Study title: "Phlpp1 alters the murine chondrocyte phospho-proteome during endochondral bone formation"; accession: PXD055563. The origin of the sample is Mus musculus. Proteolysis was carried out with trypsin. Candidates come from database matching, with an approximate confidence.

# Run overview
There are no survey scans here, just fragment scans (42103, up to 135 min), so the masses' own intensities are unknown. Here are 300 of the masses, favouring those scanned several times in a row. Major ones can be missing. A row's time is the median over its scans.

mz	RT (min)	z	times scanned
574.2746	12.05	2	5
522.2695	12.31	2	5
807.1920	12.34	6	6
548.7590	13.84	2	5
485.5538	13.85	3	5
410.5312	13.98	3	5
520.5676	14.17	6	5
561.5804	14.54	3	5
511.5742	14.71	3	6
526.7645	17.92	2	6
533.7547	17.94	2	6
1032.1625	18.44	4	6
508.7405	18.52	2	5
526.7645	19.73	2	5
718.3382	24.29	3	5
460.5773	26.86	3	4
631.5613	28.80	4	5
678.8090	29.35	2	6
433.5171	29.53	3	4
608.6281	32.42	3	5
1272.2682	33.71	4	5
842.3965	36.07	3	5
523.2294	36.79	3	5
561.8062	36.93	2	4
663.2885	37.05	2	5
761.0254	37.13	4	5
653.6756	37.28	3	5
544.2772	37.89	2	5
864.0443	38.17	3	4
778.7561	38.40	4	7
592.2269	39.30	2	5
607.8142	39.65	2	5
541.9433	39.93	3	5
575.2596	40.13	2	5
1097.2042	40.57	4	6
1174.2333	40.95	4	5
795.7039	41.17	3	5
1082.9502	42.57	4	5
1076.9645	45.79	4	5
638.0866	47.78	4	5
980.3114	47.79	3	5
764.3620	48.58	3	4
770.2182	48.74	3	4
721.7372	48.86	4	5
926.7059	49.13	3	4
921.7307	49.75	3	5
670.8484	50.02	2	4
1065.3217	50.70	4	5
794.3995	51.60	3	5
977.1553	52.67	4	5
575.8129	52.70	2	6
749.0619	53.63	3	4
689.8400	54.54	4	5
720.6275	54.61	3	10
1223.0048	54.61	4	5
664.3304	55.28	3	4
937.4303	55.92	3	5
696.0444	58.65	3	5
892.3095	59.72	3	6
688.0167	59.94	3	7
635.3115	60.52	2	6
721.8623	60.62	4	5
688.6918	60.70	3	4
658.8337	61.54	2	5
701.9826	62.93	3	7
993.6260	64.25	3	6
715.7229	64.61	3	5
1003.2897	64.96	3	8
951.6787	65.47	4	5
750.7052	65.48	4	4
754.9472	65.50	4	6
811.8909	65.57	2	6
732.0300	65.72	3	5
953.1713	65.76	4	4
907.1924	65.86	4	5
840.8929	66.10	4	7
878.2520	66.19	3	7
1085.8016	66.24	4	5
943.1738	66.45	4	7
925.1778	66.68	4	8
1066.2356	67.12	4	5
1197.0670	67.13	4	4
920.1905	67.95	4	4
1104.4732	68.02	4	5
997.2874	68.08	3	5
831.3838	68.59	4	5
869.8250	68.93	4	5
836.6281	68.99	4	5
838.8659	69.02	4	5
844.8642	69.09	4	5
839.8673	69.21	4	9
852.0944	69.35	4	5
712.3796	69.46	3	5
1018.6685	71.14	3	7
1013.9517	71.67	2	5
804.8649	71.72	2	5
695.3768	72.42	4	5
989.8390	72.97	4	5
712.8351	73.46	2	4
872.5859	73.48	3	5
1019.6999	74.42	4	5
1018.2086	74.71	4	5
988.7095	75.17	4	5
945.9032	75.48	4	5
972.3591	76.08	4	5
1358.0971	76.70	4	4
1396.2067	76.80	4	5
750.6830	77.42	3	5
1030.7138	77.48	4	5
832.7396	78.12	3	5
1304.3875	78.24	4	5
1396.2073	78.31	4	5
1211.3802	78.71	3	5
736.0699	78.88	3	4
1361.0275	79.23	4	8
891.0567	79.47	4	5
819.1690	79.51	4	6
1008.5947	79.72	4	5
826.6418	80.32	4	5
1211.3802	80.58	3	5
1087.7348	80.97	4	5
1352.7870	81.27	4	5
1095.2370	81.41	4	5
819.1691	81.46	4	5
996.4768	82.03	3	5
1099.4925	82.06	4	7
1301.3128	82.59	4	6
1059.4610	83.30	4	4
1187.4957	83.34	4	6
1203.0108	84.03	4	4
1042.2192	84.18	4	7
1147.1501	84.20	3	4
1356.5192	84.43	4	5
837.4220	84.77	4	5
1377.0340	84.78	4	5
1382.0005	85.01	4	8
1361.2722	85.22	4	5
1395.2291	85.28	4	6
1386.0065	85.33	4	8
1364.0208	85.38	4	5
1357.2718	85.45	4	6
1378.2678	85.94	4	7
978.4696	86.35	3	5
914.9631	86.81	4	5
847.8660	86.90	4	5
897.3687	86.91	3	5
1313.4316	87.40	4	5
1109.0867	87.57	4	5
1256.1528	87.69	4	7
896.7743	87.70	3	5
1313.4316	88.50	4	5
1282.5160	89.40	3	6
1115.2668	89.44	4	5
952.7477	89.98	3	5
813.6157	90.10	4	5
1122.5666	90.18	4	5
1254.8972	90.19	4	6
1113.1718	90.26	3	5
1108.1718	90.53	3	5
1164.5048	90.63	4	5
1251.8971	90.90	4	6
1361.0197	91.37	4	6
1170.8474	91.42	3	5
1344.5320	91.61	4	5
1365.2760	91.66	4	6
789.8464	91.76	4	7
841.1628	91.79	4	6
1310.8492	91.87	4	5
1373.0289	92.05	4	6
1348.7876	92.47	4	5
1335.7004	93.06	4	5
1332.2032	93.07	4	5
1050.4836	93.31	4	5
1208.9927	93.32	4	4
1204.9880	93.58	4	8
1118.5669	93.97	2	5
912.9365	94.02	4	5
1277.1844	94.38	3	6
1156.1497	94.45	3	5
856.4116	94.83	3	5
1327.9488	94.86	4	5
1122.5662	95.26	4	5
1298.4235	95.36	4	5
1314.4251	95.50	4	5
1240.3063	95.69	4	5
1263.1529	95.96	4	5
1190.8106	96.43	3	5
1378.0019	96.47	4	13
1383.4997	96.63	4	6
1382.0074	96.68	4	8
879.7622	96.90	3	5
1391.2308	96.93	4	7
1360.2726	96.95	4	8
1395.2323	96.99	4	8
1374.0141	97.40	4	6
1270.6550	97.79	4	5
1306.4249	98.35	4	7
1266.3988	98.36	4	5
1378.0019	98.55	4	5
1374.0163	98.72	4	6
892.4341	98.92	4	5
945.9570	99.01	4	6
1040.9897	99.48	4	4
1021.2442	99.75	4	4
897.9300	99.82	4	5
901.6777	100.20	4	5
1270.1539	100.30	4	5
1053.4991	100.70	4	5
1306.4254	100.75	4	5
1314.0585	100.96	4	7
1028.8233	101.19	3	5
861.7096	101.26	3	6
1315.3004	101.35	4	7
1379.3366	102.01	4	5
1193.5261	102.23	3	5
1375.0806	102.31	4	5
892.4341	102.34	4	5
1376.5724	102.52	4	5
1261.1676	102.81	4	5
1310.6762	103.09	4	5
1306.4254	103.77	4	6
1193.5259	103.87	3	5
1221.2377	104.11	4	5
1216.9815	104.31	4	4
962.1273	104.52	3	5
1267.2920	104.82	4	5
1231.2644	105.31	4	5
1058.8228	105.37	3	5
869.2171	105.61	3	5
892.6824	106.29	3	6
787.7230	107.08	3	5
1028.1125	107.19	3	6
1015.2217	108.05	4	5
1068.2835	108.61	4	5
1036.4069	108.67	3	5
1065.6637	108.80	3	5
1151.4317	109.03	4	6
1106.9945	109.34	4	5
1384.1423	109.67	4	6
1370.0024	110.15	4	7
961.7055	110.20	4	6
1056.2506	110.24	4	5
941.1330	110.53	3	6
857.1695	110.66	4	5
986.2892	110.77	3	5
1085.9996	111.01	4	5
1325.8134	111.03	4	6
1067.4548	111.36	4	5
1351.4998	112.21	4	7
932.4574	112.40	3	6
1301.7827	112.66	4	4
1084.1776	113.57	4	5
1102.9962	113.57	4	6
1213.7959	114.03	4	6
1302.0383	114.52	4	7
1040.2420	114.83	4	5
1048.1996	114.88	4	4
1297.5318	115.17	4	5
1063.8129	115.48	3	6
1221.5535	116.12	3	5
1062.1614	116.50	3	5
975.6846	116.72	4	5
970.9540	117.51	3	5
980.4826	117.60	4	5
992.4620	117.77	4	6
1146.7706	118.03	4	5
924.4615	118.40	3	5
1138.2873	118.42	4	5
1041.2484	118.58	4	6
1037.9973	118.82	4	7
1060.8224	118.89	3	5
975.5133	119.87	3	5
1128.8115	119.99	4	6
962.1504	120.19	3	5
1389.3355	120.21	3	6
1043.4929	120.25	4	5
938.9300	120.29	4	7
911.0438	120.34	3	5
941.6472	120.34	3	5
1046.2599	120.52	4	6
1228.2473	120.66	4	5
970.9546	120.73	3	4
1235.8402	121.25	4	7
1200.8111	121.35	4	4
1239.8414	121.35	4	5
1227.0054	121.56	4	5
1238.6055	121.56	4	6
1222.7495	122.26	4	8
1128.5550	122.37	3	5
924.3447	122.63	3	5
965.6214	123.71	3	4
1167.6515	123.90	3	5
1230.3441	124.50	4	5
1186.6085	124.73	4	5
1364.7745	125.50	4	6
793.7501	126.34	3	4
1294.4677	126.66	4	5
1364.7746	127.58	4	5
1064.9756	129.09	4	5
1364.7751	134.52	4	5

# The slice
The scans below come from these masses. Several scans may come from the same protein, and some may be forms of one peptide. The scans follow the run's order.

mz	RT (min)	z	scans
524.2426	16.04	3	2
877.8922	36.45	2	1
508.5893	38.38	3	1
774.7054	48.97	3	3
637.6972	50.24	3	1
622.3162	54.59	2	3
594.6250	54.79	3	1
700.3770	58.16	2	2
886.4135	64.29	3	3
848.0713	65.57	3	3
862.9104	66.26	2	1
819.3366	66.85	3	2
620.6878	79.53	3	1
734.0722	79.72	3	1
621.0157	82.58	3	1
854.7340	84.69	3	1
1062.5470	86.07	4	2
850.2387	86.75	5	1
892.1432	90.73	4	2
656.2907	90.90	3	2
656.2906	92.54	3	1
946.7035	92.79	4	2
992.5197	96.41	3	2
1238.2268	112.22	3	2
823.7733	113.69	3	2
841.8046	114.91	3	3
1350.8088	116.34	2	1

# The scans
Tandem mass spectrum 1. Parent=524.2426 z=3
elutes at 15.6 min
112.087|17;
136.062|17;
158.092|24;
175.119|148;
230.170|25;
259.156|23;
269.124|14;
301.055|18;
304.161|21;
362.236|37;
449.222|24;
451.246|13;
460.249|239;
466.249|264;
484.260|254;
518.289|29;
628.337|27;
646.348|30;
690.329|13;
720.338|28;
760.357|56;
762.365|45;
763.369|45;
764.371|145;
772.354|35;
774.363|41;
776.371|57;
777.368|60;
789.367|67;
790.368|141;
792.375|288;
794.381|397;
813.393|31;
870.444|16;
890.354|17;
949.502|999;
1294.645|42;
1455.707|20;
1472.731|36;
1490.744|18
Assignment: unidentified

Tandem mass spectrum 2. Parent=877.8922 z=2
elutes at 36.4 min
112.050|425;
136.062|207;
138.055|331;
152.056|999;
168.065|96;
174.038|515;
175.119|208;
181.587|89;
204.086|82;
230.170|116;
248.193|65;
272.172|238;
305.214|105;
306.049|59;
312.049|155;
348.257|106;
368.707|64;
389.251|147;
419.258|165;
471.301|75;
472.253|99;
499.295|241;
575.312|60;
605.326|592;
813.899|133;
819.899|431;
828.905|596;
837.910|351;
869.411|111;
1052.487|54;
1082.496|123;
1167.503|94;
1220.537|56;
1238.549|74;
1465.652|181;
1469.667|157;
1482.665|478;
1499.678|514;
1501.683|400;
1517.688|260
Assignment: [TMTpro]-NSS[Phospho]SSSTDSETLR
Chance of being right: 65%
Alternative assignments: [TMTpro]-NS[Phospho]SSSSTDSETLR - 20%
The fragments leave the site open.
Source protein: Synaptotagmin-like protein 2 (Sytl2, Q99N50)
Fragment ions for the first candidate:
828.905  precursor-H3PO4^2+
605.326  y5
175.119  y1
419.258  b1
389.251  y3
1082.496  y10
305.214  intact tag
1238.549  y12-H3PO4
575.312  b3-H3PO4
1052.487  b8-H3PO4

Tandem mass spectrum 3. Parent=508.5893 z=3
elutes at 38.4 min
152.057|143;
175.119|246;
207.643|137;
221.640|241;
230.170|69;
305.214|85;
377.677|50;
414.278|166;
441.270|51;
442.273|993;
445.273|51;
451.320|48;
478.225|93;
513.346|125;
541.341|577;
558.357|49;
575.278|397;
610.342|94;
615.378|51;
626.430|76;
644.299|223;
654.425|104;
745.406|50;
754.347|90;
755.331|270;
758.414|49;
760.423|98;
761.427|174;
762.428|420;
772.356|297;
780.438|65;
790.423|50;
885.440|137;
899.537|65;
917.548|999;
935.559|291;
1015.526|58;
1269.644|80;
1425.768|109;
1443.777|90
Assignment: [TMTpro]-HVIQS[Phospho]PSTDR
Chance of being right: 99%
Source protein: S phase cyclin A-associated protein in the ER (Scaper, F8VQ70)
Fragment ions:
442.273  b1
541.341  b2
575.278  y5
772.356  y7-H3PO4
175.119  y1
221.640  b1^2+
644.299  y6-H3PO4
414.278  a1
885.440  y8-H3PO4
513.346  a2
654.425  b3
478.225  y4
305.214  intact tag
626.430  a3

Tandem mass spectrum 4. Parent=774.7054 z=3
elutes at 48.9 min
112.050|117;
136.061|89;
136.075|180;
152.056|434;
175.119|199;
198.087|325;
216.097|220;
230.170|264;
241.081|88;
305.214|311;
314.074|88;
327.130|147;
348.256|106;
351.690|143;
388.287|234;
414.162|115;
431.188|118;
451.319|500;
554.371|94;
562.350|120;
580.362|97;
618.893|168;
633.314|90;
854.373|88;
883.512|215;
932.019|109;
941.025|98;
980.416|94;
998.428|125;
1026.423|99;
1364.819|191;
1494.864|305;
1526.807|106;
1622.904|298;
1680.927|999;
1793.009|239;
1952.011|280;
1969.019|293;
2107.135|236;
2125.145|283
Assignment: [TMTpro]-AAAQY[Phospho]SSQK[TMTpro]S[Phospho]VEER
Chance of being right: 10%
Alternative assignments: [TMTpro]-AAAQY[Phospho]S[Phospho]SQK[TMTpro]SVEER - 10%; [TMTpro]-AAAQYS[Phospho]S[Phospho]QK[TMTpro]SVEER - 10%; [TMTpro]-AAAQY[Phospho]SS[Phospho]QK[TMTpro]SVEER - 10%
The fragments leave the site open.
Source protein: Plakophilin-2 (Pkp2, Q9CQ73), if the peptide is right
Fragment ions for the first candidate:
305.214  intact tag
175.119  y1
136.075  imm Y
348.256  a1

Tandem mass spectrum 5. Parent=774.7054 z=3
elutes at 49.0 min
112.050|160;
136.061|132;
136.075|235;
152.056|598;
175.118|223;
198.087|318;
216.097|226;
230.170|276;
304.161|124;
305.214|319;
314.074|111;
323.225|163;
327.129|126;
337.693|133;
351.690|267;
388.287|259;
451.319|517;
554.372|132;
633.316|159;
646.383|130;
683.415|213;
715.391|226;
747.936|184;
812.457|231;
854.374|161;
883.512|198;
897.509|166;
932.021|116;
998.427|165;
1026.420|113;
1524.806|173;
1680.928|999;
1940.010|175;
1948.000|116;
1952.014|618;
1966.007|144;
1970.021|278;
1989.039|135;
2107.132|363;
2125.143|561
Assignment: [TMTpro]-AAAQYS[Phospho]S[Phospho]QK[TMTpro]SVEER
Chance of being right: 10%
Alternative assignments: [TMTpro]-AAAQYS[Phospho]SQK[TMTpro]S[Phospho]VEER - 10%; [TMTpro]-AAAQY[Phospho]SSQK[TMTpro]S[Phospho]VEER - 10%; [TMTpro]-AAAQY[Phospho]S[Phospho]SQK[TMTpro]SVEER - 10%
The fragments leave the site open.
Source protein: Plakophilin-2 (Pkp2, Q9CQ73), if the peptide is right
Fragment ions for the first candidate:
305.214  intact tag
136.075  imm Y
175.118  y1
646.383  b4
304.161  y2

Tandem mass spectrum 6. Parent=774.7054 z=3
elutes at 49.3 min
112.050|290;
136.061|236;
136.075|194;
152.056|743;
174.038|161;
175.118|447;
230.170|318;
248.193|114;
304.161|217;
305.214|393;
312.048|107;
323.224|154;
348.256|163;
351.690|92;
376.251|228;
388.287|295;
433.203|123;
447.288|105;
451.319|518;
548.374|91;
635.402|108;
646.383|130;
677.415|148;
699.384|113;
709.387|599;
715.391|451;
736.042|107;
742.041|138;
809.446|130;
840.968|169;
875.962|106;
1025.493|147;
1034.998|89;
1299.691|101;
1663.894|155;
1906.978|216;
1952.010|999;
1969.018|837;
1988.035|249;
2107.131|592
Assignment: [TMTpro]-AAAQYSS[Phospho]QK[TMTpro]S[Phospho]VEER
Chance of being right: 35%
Alternative assignments: [TMTpro]-AAAQYS[Phospho]S[Phospho]QK[TMTpro]SVEER - 30%; [TMTpro]-AAAQYS[Phospho]SQK[TMTpro]S[Phospho]VEER - 30%
The fragments leave the site open.
Source protein: Plakophilin-2 (Pkp2, Q9CQ73)
Fragment ions for the first candidate:
175.118  y1
305.214  intact tag
376.251  b1
304.161  y2
136.075  imm Y
348.256  a1
742.041  precursor-H3PO4^3+
646.383  b4
809.446  b5
433.203  y3
447.288  b2

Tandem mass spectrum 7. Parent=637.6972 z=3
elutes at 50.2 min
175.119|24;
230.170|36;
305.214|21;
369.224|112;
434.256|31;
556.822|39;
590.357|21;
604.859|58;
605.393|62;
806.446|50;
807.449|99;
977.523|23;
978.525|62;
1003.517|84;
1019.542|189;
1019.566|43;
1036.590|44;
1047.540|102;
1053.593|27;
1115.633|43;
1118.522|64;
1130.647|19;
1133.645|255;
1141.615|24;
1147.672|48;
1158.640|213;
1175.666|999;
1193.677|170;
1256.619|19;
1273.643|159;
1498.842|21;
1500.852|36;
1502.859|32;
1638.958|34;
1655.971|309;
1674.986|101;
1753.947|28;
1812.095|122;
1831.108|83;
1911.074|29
Assignment: [TMTpro]-ESVSK[TMTpro]S[Phospho]PGK[TMTpro]
Chance of being right: 30%
Alternative assignments: [TMTpro]-ES[Phospho]VSK[TMTpro]SPGK[TMTpro] - 5%
The fragments leave the site open.
Source protein: Nucleolar protein 8 (Nol8, Q3UHX0), if the peptide is right
Fragment ions for the first candidate:
605.393  y3
604.859  b6-H3PO4^2+
434.256  b1
1911.074  precursor
305.214  intact tag

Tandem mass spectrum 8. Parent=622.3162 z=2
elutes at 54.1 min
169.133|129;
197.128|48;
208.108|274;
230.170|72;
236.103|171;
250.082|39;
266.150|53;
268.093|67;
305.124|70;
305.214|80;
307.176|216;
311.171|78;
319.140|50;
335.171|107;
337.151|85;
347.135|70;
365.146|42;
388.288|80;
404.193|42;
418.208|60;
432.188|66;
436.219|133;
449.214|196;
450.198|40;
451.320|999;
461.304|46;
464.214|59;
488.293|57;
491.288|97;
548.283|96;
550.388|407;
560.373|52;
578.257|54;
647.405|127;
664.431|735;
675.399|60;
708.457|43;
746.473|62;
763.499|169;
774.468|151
Assignment: [Acetyl]-SSS[Phospho]PVNVK[TMTpro]
Chance of being right: 70%
Alternative assignments: [Acetyl]-SS[Phospho]SPVNVK[TMTpro] - 20%; [Acetyl]-S[Phospho]SSPVNVK[TMTpro] - 5%
The fragments leave the site open.
Source protein: Heterogeneous nuclear ribonucleoprotein U (Hnrnpu, Q8VEK3)
Fragment ions for the first candidate:
451.320  y1
664.431  y3
550.388  y2
763.499  y4
169.133  internal-PV-CO
647.405  y3-NH3
305.214  intact tag
311.171  internal-PVN
746.473  y4-NH3
197.128  internal-PV

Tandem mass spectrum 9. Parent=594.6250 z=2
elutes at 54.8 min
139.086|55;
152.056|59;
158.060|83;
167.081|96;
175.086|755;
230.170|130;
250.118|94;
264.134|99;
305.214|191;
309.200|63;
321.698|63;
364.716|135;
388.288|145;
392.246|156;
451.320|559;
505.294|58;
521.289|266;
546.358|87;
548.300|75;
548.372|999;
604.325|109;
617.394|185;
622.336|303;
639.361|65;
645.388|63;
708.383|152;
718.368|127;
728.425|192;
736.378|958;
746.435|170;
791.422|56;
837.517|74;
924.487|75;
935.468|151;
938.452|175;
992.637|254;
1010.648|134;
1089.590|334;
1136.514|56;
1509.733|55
Assignment: no reliable match

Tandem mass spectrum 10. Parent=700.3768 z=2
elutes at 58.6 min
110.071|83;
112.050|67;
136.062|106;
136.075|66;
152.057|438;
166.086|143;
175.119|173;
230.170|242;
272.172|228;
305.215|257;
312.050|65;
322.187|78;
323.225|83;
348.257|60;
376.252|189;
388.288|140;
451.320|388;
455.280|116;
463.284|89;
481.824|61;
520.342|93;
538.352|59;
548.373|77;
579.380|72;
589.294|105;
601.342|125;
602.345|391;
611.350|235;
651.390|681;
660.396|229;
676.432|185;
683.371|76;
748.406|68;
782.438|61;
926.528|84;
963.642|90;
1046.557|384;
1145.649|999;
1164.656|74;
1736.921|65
Assignment: [TMTpro]-ASYGVS[Phospho]K[TMTpro]
Chance of being right: 95%
Source protein: Heterogeneous nuclear ribonucleoprotein U (Hnrnpu, Q8VEK3)
Fragment ions:
651.390  precursor-H3PO4^2+
451.320  y1
305.215  intact tag
376.252  b1
676.432  y4-H3PO4
520.342  y2-H3PO4
463.284  b2
926.528  y6-H3PO4
683.371  b4
136.075  imm Y
782.438  b5
348.257  a1

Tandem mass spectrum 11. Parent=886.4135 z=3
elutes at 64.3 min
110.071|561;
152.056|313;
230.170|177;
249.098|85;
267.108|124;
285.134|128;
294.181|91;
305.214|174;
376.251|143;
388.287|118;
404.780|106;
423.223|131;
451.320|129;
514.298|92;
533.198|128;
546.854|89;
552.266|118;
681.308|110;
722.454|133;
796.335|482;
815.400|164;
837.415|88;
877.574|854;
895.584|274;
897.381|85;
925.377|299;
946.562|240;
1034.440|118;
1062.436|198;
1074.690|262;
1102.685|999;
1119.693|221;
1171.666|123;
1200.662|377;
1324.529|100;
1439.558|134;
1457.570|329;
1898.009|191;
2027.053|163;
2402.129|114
Assignment: [TMTpro]-AK[TMTpro]S[Phospho]PQPPVEEEDEHFDD
Chance of being right: 90%
Source protein: Heterogeneous nuclear ribonucleoprotein U (Hnrnpu, Q8VEK3)
Fragment ions:
1102.685  b5-H3PO4
877.574  b3-H3PO4
110.071  imm H
1200.662  b5
1457.570  y12
1898.009  b12-H3PO4
305.214  intact tag
2027.053  b13-H3PO4
376.251  b1
1439.558  y12-H2O
423.223  internal-PPVE
533.198  y4
285.134  internal-HF
267.108  internal-EH
552.266  internal-PPVEE
681.308  internal-PPVEEE
404.780  b2^2+
294.181  internal-PPV
249.098  internal-EH-H2O

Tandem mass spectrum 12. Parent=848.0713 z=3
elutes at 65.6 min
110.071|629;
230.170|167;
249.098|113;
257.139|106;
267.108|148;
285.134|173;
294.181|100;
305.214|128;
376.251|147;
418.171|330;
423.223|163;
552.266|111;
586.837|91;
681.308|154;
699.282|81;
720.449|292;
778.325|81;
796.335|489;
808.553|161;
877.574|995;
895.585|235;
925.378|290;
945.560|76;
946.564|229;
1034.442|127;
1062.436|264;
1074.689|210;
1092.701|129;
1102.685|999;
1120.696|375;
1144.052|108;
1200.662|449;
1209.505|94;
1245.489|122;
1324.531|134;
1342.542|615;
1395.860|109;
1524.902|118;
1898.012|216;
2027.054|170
Relative to scan 11, this peptide measures about 115.03 Da lighter. Recurring here: scan 11's b1 and b5. Moved by the same mass: scan 11's y4 to 418.171 (y3 here), y12 to 1342.542 (y11 here).
Assignment: [TMTpro]-AK[TMTpro]S[Phospho]PQPPVEEEDEHFD
Chance of being right: 99%
Source protein: Heterogeneous nuclear ribonucleoprotein U (Hnrnpu, Q8VEK3)
Fragment ions:
1102.685  b5-H3PO4
877.574  b3-H3PO4
110.071  imm H
1342.542  y11
1200.662  b5
418.171  y3
1898.012  b12-H3PO4
285.134  internal-HF
2027.054  b13-H3PO4
423.223  internal-PPVE
808.553  b2
681.308  internal-PPVEEE
267.108  internal-EH
376.251  b1
1324.531  y11-H2O
305.214  intact tag
1245.489  y10
1524.902  b9-H3PO4
249.098  internal-EH-H2O
552.266  internal-PPVEE
1395.860  b8-H3PO4
257.139  internal-HF-CO
294.181  internal-PPV
699.282  internal-PVEEED

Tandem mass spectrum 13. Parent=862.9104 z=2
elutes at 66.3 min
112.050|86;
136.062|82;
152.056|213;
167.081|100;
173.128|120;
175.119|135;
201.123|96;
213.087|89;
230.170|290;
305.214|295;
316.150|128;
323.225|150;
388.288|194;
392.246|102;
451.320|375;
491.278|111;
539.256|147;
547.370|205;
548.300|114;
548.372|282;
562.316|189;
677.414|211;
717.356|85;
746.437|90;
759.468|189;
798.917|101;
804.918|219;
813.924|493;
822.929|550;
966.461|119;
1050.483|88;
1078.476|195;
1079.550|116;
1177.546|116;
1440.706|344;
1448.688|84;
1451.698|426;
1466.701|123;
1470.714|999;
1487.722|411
Assignment: [TMTpro]-SSS[Phospho]LGLQEYNSR
Chance of being right: 55%
Alternative assignments: [TMTpro]-SS[Phospho]SLGLQEYNSR - 35%
The fragments leave the site open.
Source protein: Rab11 family-interacting protein 3 (Rab11fip3, Q8CHD8)
Fragment ions for the first candidate:
813.924  precursor-H3PO4^2+
305.214  intact tag
539.256  y4
175.119  y1
966.461  y8
1079.550  y9
548.300  b3-H3PO4
392.246  b1

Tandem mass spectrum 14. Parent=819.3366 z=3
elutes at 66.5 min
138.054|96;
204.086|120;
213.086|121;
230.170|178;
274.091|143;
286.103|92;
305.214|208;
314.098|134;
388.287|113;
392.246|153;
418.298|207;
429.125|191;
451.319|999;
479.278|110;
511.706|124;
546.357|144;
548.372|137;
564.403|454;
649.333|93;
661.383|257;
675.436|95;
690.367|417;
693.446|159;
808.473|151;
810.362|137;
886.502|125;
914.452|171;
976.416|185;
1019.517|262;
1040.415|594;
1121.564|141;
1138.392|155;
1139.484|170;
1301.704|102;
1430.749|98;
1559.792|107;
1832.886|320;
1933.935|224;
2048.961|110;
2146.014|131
Assignment: [TMTpro]-SSM[Oxidation]S[Phospho]DDDVDS[Phospho]EDELK[TMTpro]
Chance of being right: 95%
Source protein: Nucleolar protein 8 (Nol8, Q3UHX0)
Fragment ions:
451.319  y1
1040.415  b7-H3PO4
564.403  y2
305.214  intact tag
1139.484  b8-H3PO4
693.446  y3
1138.392  b7
392.246  b1
808.473  y4
1121.564  y7-H3PO4
810.362  b5-H3PO4
479.278  b2
675.436  y3-H2O

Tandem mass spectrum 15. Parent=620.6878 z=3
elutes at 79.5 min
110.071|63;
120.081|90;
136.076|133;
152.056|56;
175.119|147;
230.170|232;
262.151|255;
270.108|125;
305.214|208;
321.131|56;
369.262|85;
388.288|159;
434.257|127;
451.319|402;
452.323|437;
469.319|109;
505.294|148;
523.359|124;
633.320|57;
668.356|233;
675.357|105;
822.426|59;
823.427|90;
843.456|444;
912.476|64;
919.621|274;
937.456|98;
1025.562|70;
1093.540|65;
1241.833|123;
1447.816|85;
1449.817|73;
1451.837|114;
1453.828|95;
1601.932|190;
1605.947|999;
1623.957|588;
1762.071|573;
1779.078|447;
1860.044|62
Assignment: [TMTpro]-K[TMTpro]LS[Phospho]PIIEESR
Chance of being right: 99%
Source protein: Mitotic checkpoint serine/threonine-protein kinase BUB1 beta (Bub1b, Q9Z1S0)
Fragment ions:
843.456  y7
919.621  b3-H3PO4
262.151  y2
305.214  intact tag
175.119  y1
1451.837  b7-H2O
369.262  b1^2+
1025.562  y9-H3PO4
912.476  y8-H3PO4
1860.044  precursor
633.320  y5

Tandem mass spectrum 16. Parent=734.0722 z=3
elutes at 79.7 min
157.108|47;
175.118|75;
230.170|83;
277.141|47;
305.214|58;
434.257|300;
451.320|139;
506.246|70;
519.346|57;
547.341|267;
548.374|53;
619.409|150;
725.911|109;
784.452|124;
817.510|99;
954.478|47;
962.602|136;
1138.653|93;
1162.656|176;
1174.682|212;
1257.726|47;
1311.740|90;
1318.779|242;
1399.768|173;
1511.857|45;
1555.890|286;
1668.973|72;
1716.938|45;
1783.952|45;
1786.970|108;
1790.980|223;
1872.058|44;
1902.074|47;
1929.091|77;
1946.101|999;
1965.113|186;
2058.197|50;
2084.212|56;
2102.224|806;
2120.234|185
Assignment: [TMTpro]-EIPAS[Phospho]PTRFPTPAK[TMTpro]
Chance of being right: 98%
Source protein: Maternal embryonic leucine zipper kinase (Melk, Q61846)
Fragment ions:
434.257  b1
1555.890  y12-H3PO4
547.341  b2
1318.779  y9
619.409  y3
451.320  y1
784.452  b5-H3PO4
817.510  y5
1138.653  b8-H3PO4
1668.973  y13-H3PO4
305.214  intact tag
519.346  a2

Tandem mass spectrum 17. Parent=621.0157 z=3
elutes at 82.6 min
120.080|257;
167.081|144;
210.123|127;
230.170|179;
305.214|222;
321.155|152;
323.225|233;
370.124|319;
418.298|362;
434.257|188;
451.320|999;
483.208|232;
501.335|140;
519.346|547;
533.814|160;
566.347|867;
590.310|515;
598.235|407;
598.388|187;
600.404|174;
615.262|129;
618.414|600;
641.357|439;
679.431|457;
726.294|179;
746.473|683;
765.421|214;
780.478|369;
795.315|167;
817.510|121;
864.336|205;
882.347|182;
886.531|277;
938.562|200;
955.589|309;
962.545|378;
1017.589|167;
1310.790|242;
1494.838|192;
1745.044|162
Assignment: [TMTpro]-ITVQAS[Phospho]PTLDK[TMTpro]
Chance of being right: 99%
Source protein: Mitogen-activated protein kinase kinase kinase 10 (Map3k10, Q66L42) (or a close relative)
Fragment ions:
451.320  y1
566.347  y2
746.473  b4
618.414  b3
519.346  b2
679.431  y3
780.478  y4
418.298  b1
886.531  b6-H3PO4
305.214  intact tag
600.404  b3-H2O
1017.589  y7-H3PO4
501.335  b2-H2O
817.510  b5

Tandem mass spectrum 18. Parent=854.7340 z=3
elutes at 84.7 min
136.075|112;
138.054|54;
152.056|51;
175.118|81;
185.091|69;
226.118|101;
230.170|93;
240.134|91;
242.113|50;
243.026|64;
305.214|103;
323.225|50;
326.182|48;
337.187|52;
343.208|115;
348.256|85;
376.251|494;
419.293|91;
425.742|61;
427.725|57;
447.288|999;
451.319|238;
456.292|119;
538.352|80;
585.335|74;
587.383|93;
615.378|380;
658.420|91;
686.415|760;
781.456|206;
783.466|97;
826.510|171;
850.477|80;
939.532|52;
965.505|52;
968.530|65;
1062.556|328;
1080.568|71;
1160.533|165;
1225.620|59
Assignment: [Acetyl]-AAGPQSSGAAVSAAAYPDS[Phospho]PVELPAR
Chance of being right: 90%
Source protein: Transmembrane protein 42 (Tmem42, Q9CR22)
Fragment ions:
1062.556  y10-H3PO4
781.456  y7
1160.533  y10
456.292  y4
343.208  y3
136.075  imm Y
226.118  internal-AGP
175.118  y1
850.477  y8-H3PO4
585.335  y5
185.091  b2
425.742  y8-H3PO4^2+
1225.620  y11-H3PO4
965.505  y9-H3PO4
242.113  b3
326.182  y3-NH3

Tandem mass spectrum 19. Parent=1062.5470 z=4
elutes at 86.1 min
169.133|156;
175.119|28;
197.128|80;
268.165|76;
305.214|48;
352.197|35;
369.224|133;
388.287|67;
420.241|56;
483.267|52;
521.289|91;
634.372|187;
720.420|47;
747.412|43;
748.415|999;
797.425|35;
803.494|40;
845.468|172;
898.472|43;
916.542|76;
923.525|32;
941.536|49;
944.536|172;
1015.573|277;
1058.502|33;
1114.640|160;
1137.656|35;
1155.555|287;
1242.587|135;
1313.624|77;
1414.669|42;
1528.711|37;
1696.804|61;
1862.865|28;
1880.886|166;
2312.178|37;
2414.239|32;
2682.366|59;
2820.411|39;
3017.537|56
Assignment: [TMTpro]-DTLNPVAVPVSS[Phospho]PTATK[TMTpro]PSPANTASPC[Carbamidomethyl]TSNINPPR
Chance of being right: 65%
Alternative assignments: [TMTpro]-DTLNPVAVPVS[Phospho]SPTATK[TMTpro]PSPANTASPC[Carbamidomethyl]TSNINPPR - 15%; [TMTpro]-DTLNPVAVPVSSPT[Phospho]ATK[TMTpro]PSPANTASPC[Carbamidomethyl]TSNINPPR - 5%
The fragments leave the site open.
Source protein: La-related protein 4 (Larp4, Q8BWW4)
Fragment ions for the first candidate:
748.415  b4
1155.555  y10
1015.573  b7
634.372  b3
944.536  b6
845.468  b5
1880.886  y18
1114.640  b8
169.133  internal-PV-CO
1242.587  y11
369.224  y3
521.289  b2
197.128  internal-PV
1313.624  y12
916.542  a6
268.165  internal-PVA
1696.804  y16
420.241  b1
483.267  y4
305.214  intact tag
720.420  a4
898.472  y8
1414.669  y13
803.494  internal-PTATK[TMTpro]
1528.711  y14
352.197  y3-NH3
797.425  y7
1058.502  y9
2414.239  y20
175.119  y1
1862.865  y18-H2O

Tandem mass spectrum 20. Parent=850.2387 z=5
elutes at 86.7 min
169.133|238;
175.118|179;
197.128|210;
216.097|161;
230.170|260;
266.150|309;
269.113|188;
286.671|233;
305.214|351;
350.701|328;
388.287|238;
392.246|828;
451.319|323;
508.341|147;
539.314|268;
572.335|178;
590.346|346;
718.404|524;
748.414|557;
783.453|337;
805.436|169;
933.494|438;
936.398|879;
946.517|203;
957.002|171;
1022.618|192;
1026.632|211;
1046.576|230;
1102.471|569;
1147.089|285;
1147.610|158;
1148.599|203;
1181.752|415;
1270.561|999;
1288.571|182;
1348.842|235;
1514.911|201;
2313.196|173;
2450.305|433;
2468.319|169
Assignment: [TMTpro]-DTLNPVAVPVSSPTATK[TMTpro]PSPANTAS[Phospho]PC[Carbamidomethyl]TSNINPPR
Chance of being right: 20%
Alternative assignments: [TMTpro]-DTLNPVAVPVSSPTATK[TMTpro]PSPANTASPC[Carbamidomethyl]TS[Phospho]NINPPR - 10%; [TMTpro]-DTLNPVAVPVSSPTATK[TMTpro]PS[Phospho]PANTASPC[Carbamidomethyl]TSNINPPR - 10%; [TMTpro]-DTLNPVAVPVSS[Phospho]PTATK[TMTpro]PSPANTASPC[Carbamidomethyl]TSNINPPR - 10%
The fragments leave the site open.
Source protein: La-related protein 4 (Larp4, Q8BWW4), if the peptide is right
Fragment ions for the first candidate:
392.246  a1
748.414  b4
305.214  intact tag
175.118  y1

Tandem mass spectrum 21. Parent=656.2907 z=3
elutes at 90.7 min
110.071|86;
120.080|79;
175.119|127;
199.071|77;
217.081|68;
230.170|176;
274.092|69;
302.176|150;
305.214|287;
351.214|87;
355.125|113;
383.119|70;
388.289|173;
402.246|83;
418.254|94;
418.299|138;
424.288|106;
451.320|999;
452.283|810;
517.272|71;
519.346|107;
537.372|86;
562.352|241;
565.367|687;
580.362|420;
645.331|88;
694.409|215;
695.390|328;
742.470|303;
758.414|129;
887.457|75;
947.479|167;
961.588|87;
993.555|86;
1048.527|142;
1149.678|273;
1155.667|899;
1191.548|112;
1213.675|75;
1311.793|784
Assignment: [TMTpro]-FLES[Phospho]DS[Phospho]EDEK[TMTpro]
Chance of being right: 99%
Source protein: Nucleolar protein 8 (Nol8, Q3UHX0)
Fragment ions:
451.320  y1
452.283  b1
565.367  b2
580.362  y2
695.390  y3
305.214  intact tag
562.352  y2-H2O
694.409  b3
424.288  a1
537.372  a2
120.080  imm F

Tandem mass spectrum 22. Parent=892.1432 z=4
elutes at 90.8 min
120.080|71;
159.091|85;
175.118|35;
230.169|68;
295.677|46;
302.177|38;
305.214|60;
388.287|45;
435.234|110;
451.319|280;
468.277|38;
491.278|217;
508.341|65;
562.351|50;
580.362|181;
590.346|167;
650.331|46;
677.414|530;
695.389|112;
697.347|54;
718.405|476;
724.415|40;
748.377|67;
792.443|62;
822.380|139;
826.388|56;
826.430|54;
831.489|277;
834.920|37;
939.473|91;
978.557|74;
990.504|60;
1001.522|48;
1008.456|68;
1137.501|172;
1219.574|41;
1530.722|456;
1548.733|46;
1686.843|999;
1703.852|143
Assignment: [TMTpro]-ADVQLFM[Oxidation]ADDAYS[Phospho]HHS[Phospho]GVDYADPEK[TMTpro]
Chance of being right: 25%
Alternative assignments: [TMTpro]-ADVQLFM[Oxidation]ADDAYSHHS[Phospho]GVDY[Phospho]ADPEK[TMTpro] - 25%; [TMTpro]-ADVQLFM[Oxidation]ADDAYS[Phospho]HHSGVDY[Phospho]ADPEK[TMTpro] - 20%; [TMTpro]-ADVQLFM[Oxidation]ADDAY[Phospho]SHHS[Phospho]GVDYADPEK[TMTpro] - 10%
The fragments leave the site open.
Source protein: Caveolin-2 (Cav2, Q9WVC3), if the peptide is right
Fragment ions for the first candidate:
677.414  y3
718.405  b4
451.319  y1
831.489  b5
491.278  b2
580.362  y2
590.346  b3
978.557  b6
120.080  imm F
792.443  y4
305.214  intact tag
562.351  a3

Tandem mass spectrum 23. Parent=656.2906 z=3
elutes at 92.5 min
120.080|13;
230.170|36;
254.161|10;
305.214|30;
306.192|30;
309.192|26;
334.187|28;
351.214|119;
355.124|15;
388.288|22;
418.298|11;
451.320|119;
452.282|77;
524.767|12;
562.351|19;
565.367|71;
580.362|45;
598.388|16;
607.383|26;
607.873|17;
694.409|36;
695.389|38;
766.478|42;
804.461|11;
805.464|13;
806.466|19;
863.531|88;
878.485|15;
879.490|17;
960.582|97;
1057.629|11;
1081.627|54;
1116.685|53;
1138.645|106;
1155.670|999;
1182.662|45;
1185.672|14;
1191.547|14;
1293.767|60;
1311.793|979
Same precursor as scan 21, but 2 min later. Recurring here: scan 21's b1, b2, b3, y1, y2 and y3.
Assignment: [TMTpro]-FLES[Phospho]DS[Phospho]EDEK[TMTpro]
Chance of being right: 90%
Source protein: Nucleolar protein 8 (Nol8, Q3UHX0)
Fragment ions:
451.320  y1
452.282  b1
565.367  b2
580.362  y2
695.389  y3
694.409  b3
305.214  intact tag
562.351  y2-H2O
120.080  imm F

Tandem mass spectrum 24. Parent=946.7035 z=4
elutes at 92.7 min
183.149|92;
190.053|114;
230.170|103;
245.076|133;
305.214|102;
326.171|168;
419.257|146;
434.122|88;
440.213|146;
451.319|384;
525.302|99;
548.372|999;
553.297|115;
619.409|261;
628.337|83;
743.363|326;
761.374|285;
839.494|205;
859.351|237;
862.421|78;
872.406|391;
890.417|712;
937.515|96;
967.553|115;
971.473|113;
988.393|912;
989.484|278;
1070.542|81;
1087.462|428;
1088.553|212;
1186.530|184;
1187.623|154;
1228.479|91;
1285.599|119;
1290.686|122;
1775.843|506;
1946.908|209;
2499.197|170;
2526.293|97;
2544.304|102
Assignment: [TMTpro]-NSS[Phospho]ADEVVVPLDNLGNPNC[Carbamidomethyl]DGHQQGYAPK[TMTpro]
Chance of being right: 50%
Alternative assignments: [TMTpro]-NS[Phospho]SADEVVVPLDNLGNPNC[Carbamidomethyl]DGHQQGYAPK[TMTpro] - 40%
The fragments leave the site open.
Source protein: Transient receptor potential cation channel subfamily V member 4 (Trpv4, Q9EPK8)
Fragment ions for the first candidate:
548.372  y2
988.393  b6
890.417  b6-H3PO4
1775.843  y13
1087.462  b7
451.319  y1
761.374  b5-H3PO4
989.484  b7-H3PO4
619.409  y3
859.351  b5
1088.553  b8-H3PO4
1946.908  y15
839.494  y5
1186.530  b8
2499.197  y20
326.171  internal-PLD
1187.623  b9-H3PO4
419.257  b1
440.213  internal-PLDN
245.076  internal-DE
1285.599  b9
967.553  y6
553.297  internal-PLDNL
305.214  intact tag

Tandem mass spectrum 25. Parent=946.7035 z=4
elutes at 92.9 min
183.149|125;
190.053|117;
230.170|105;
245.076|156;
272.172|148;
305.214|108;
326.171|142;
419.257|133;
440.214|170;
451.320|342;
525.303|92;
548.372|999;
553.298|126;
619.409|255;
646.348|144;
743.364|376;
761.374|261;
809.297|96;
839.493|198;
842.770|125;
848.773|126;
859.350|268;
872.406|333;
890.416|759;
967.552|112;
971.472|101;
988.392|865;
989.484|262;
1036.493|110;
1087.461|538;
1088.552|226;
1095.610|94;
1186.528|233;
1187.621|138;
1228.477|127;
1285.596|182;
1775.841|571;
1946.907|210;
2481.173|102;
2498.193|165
Assignment: [TMTpro]-NSS[Phospho]ADEVVVPLDNLGNPNC[Carbamidomethyl]DGHQQGYAPK[TMTpro]
Chance of being right: 55%
Alternative assignments: [TMTpro]-NS[Phospho]SADEVVVPLDNLGNPNC[Carbamidomethyl]DGHQQGYAPK[TMTpro] - 40%
The fragments leave the site open.
Source protein: Transient receptor potential cation channel subfamily V member 4 (Trpv4, Q9EPK8)
Fragment ions for the first candidate:
548.372  y2
988.392  b6
890.416  b6-H3PO4
1775.841  y13
1087.461  b7
451.320  y1
859.350  b5
989.484  b7-H3PO4
761.374  b5-H3PO4
619.409  y3
1186.528  b8
1088.552  b8-H3PO4
1946.907  y15
839.493  y5
1285.596  b9
440.214  internal-PLDN
245.076  internal-DE
646.348  b4-H3PO4
326.171  internal-PLD
1187.621  b9-H3PO4
419.257  b1
553.298  internal-PLDNL
967.552  y6
305.214  intact tag
2481.173  y20-H2O
1095.610  y7

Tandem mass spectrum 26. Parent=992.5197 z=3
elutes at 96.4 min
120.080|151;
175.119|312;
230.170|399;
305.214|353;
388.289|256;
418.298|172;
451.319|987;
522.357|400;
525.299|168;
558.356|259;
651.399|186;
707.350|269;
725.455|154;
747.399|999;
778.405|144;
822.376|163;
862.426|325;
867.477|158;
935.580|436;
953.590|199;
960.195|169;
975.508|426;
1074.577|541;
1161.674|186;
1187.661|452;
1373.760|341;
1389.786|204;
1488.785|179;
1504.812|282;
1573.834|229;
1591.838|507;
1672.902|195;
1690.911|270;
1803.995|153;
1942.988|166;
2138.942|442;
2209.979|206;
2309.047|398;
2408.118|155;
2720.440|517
Assignment: [TMTpro]-EK[TMTpro]S[Phospho]PEIDDSVIVIDSSPTSIR
Chance of being right: 99%
Source protein: ATPase family AAA domain-containing protein 5 (Atad5, Q4QY64)
Fragment ions:
747.399  y7
1074.577  y10
1591.838  b9-H3PO4
1187.661  y11
935.580  b3-H3PO4
975.508  y9
305.214  intact tag
1373.760  y13
862.426  y8
175.119  y1
1504.812  b8-H3PO4
1690.911  b10-H3PO4
1389.786  b7-H3PO4
1161.674  b5-H3PO4
1488.785  y14
1942.988  y18
1803.995  b11-H3PO4

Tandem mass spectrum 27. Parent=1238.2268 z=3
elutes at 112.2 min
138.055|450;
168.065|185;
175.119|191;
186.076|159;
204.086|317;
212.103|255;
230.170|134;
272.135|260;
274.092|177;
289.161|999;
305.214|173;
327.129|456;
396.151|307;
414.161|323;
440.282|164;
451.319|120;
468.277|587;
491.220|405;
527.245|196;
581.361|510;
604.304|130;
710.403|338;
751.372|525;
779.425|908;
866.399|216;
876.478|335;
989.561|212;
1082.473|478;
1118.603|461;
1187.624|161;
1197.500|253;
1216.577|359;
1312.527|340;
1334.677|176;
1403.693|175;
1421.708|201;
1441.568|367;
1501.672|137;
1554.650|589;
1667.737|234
Assignment: [TMTpro]-YIES[Phospho]PLESESPNDSLILEDDSEDFISDNR
Chance of being right: 99%
Source protein: M-phase phosphoprotein 8 (Mphosph8, Q3TYA6)
Fragment ions:
289.161  y2
779.425  b4-H3PO4
1554.650  y13
468.277  b1
751.372  y6
581.361  b2
1082.473  y9
1118.603  b7-H3PO4
327.129  internal-PND
491.220  y4
1441.568  y12
1216.577  b7
1312.527  y11
710.403  b3
876.478  b5-H3PO4
414.161  internal-SPND
272.135  y2-NH3
212.103  internal-PN
1197.500  y10
1667.737  y14
866.399  y7
989.561  b6-H3PO4
1421.708  b10-H3PO4
527.245  internal-PNDSL
175.119  y1
1334.677  b9-H3PO4
305.214  intact tag
440.282  a1
1501.672  b10-H2O
604.304  y5

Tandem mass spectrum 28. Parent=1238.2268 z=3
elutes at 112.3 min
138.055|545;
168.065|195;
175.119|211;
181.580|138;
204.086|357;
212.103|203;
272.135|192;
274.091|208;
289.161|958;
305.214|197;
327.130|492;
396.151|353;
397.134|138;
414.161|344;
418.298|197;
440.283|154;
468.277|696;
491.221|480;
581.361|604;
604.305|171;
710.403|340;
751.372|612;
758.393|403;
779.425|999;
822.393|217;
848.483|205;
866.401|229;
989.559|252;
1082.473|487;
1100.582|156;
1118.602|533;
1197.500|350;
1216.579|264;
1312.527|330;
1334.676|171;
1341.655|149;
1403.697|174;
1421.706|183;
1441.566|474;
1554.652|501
The same precursor as scan 27 and at about the same time. Shared peaks include that scan's y5, y6, y7, y9, y10, y11, y12 and y13.
Assignment: [TMTpro]-YIES[Phospho]PLESESPNDSLILEDDSEDFISDNR
Chance of being right: 99%
Source protein: M-phase phosphoprotein 8 (Mphosph8, Q3TYA6)
Fragment ions:
779.425  b4-H3PO4
289.161  y2
468.277  b1
751.372  y6
581.361  b2
1118.602  b7-H3PO4
1554.652  y13
327.130  internal-PND
1082.473  y9
491.221  y4
1441.566  y12
1197.500  y10
414.161  internal-SPND
710.403  b3
1312.527  y11
1216.579  b7
989.559  b6-H3PO4
866.401  y7
175.119  y1
212.103  internal-PN
305.214  intact tag
272.135  y2-NH3
1421.706  b10-H3PO4
1334.676  b9-H3PO4
604.305  y5
440.283  a1

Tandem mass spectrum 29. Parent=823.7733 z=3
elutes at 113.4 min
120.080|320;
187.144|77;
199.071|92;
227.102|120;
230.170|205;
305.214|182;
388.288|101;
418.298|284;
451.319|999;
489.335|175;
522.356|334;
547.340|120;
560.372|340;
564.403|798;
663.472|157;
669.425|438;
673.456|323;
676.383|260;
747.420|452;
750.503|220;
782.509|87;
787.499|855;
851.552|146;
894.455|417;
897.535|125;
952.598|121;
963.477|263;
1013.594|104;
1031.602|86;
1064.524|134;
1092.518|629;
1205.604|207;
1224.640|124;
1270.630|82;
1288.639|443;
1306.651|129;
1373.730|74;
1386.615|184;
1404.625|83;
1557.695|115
Assignment: [TMTpro]-LEEAM[Oxidation]S[Phospho]ELTLTTSVLK[TMTpro]
Chance of being right: 99%
Source protein: Tetratricopeptide repeat protein 7A (Ttc7a, Q8BGB2)
Fragment ions:
451.319  y1
564.403  y2
1092.518  b7-H3PO4
747.420  b4
894.455  b5
418.298  b1
963.477  b6-H3PO4
676.383  b3
750.503  y4
1205.604  b8-H3PO4
1386.615  b9-H2O
305.214  intact tag
663.472  y3
851.552  y5
1306.651  b9-H3PO4
952.598  y6
547.340  b2
1404.625  b9
Probably mixed in: [TMTpro]-LAALNPESNTSGLDIFAK[TMTpro] [z=3] - b2 489.335, y2 522.356, b3 560.372, y3 669.425, b4 673.456, y4 782.509, b5 787.499, y5 897.535, b7 1013.594

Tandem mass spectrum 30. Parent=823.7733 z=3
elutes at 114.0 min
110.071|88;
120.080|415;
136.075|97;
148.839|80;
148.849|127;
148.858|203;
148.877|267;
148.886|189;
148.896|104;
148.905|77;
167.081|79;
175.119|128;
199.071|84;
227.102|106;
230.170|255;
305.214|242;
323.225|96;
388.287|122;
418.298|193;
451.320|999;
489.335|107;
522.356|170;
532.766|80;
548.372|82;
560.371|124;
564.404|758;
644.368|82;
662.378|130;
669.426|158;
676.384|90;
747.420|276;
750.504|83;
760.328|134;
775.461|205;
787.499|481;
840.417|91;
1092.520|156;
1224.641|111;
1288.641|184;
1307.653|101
Same precursor as scan 29. The peaks in common include that scan's b1, b3, b4, y1, y2 and y4.
Assignment: [TMTpro]-LEEAM[Oxidation]S[Phospho]ELTLTTSVLK[TMTpro]
Chance of being right: 50%
Alternative assignments: [TMTpro]-LEEAM[Oxidation]SELT[Phospho]LTTSVLK[TMTpro] - 15%; [TMTpro]-LEEAM[Oxidation]SELTLT[Phospho]TSVLK[TMTpro] - 15%; [TMTpro]-LEEAM[Oxidation]SELTLTT[Phospho]SVLK[TMTpro] - 10%
The fragments leave the site open.
Source protein: Tetratricopeptide repeat protein 7A (Ttc7a, Q8BGB2)
Fragment ions for the first candidate:
451.320  y1
564.404  y2
747.420  b4
305.214  intact tag
418.298  b1
1092.520  b7-H3PO4
676.384  b3
750.504  y4

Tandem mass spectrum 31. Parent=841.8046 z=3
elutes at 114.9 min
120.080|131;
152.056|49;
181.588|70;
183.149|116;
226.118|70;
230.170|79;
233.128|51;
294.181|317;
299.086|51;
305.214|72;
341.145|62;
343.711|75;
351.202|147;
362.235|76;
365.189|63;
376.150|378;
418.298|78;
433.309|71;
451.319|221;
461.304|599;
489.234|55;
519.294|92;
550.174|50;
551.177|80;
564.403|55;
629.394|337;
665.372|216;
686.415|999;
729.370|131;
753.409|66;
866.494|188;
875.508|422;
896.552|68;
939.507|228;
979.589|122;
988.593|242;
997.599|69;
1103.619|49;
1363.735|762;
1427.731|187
Assignment: none found

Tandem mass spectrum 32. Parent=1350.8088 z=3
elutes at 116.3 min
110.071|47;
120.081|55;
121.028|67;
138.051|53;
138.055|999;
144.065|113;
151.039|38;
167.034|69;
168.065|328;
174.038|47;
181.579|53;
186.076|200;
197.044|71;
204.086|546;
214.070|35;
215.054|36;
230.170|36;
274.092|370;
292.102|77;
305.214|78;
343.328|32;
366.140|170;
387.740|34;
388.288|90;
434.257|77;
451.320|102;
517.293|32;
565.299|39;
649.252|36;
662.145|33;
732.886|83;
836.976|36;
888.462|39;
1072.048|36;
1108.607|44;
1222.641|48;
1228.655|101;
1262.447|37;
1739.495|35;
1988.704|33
Assignment: unknown

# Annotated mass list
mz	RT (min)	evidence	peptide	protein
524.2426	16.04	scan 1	no label	-
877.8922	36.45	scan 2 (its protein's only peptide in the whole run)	[TMTpro]-NSS[Phospho]SSSTDSETLR (site uncertain)	Sytl2 (rests on one peptide)
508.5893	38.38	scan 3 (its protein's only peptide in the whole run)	[TMTpro]-HVIQS[Phospho]PSTDR	Scaper (rests on one peptide)
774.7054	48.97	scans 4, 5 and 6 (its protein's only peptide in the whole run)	[TMTpro]-AAAQYSS[Phospho]QK[TMTpro]S[Phospho]VEER (site uncertain)	Pkp2 (rests on one peptide)
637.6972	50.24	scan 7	[TMTpro]-ESVSK[TMTpro]S[Phospho]PGK[TMTpro] (only a guess)	Nol8, if the peptide is right
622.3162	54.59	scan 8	[Acetyl]-SSS[Phospho]PVNVK[TMTpro] (site uncertain)	Hnrnpu
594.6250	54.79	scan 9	no label	-
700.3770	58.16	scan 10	[TMTpro]-ASYGVS[Phospho]K[TMTpro]	Hnrnpu
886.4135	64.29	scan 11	[TMTpro]-AK[TMTpro]S[Phospho]PQPPVEEEDEHFDD	Hnrnpu
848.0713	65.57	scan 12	[TMTpro]-AK[TMTpro]S[Phospho]PQPPVEEEDEHFD	Hnrnpu
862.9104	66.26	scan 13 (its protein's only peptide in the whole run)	[TMTpro]-SSS[Phospho]LGLQEYNSR (site uncertain)	Rab11fip3 (rests on one peptide)
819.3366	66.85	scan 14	[TMTpro]-SSM[Oxidation]S[Phospho]DDDVDS[Phospho]EDELK[TMTpro]	Nol8
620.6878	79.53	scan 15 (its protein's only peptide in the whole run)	[TMTpro]-K[TMTpro]LS[Phospho]PIIEESR	Bub1b (rests on one peptide)
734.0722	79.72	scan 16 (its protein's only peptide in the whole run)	[TMTpro]-EIPAS[Phospho]PTRFPTPAK[TMTpro]	Melk (rests on one peptide)
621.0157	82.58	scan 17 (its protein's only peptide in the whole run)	[TMTpro]-ITVQAS[Phospho]PTLDK[TMTpro]	Map3k10 (or a close relative) (rests on one peptide)
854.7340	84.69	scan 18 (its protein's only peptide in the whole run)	[Acetyl]-AAGPQSSGAAVSAAAYPDS[Phospho]PVELPAR	Tmem42 (rests on one peptide)
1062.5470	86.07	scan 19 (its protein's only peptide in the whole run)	[TMTpro]-DTLNPVAVPVSS[Phospho]PTATK[TMTpro]PSPANTASPC[Carbamidomethyl]TSNINPPR (site uncertain)	Larp4 (rests on one peptide)
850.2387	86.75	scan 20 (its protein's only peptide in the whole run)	[TMTpro]-DTLNPVAVPVSSPTATK[TMTpro]PSPANTAS[Phospho]PC[Carbamidomethyl]TSNINPPR (only a guess)	Larp4, if the peptide is right (rests on one peptide)
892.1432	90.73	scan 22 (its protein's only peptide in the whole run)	[TMTpro]-ADVQLFM[Oxidation]ADDAYS[Phospho]HHS[Phospho]GVDYADPEK[TMTpro] (only a guess)	Cav2, if the peptide is right (rests on one peptide)
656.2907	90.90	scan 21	[TMTpro]-FLES[Phospho]DS[Phospho]EDEK[TMTpro]	Nol8
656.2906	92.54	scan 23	[TMTpro]-FLES[Phospho]DS[Phospho]EDEK[TMTpro]	Nol8
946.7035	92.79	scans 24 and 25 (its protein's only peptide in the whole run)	[TMTpro]-NSS[Phospho]ADEVVVPLDNLGNPNC[Carbamidomethyl]DGHQQGYAPK[TMTpro] (site uncertain)	Trpv4 (rests on one peptide)
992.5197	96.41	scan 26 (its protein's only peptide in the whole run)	[TMTpro]-EK[TMTpro]S[Phospho]PEIDDSVIVIDSSPTSIR	Atad5 (rests on one peptide)
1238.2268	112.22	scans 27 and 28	[TMTpro]-YIES[Phospho]PLESESPNDSLILEDDSEDFISDNR	Mphosph8
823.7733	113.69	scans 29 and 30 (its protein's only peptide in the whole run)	[TMTpro]-LEEAM[Oxidation]S[Phospho]ELTLTTSVLK[TMTpro]	Ttc7a (rests on one peptide)
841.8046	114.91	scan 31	no label	-
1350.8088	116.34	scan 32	no label	-

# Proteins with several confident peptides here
- Scans 8, 10, 11 and 12: 4 peptides of Heterogeneous nuclear ribonucleoprotein U (Hnrnpu, Q8VEK3). These scans cover residues 2-9, 245-261 and 301-307 of its 800 residues.
- Scans 14, 21 and 23: 2 peptides of Nucleolar protein 8 (Nol8, Q3UHX0). These scans cover residues 297-311 and 867-876 of its 1147 residues. Scan 7 may belong here too.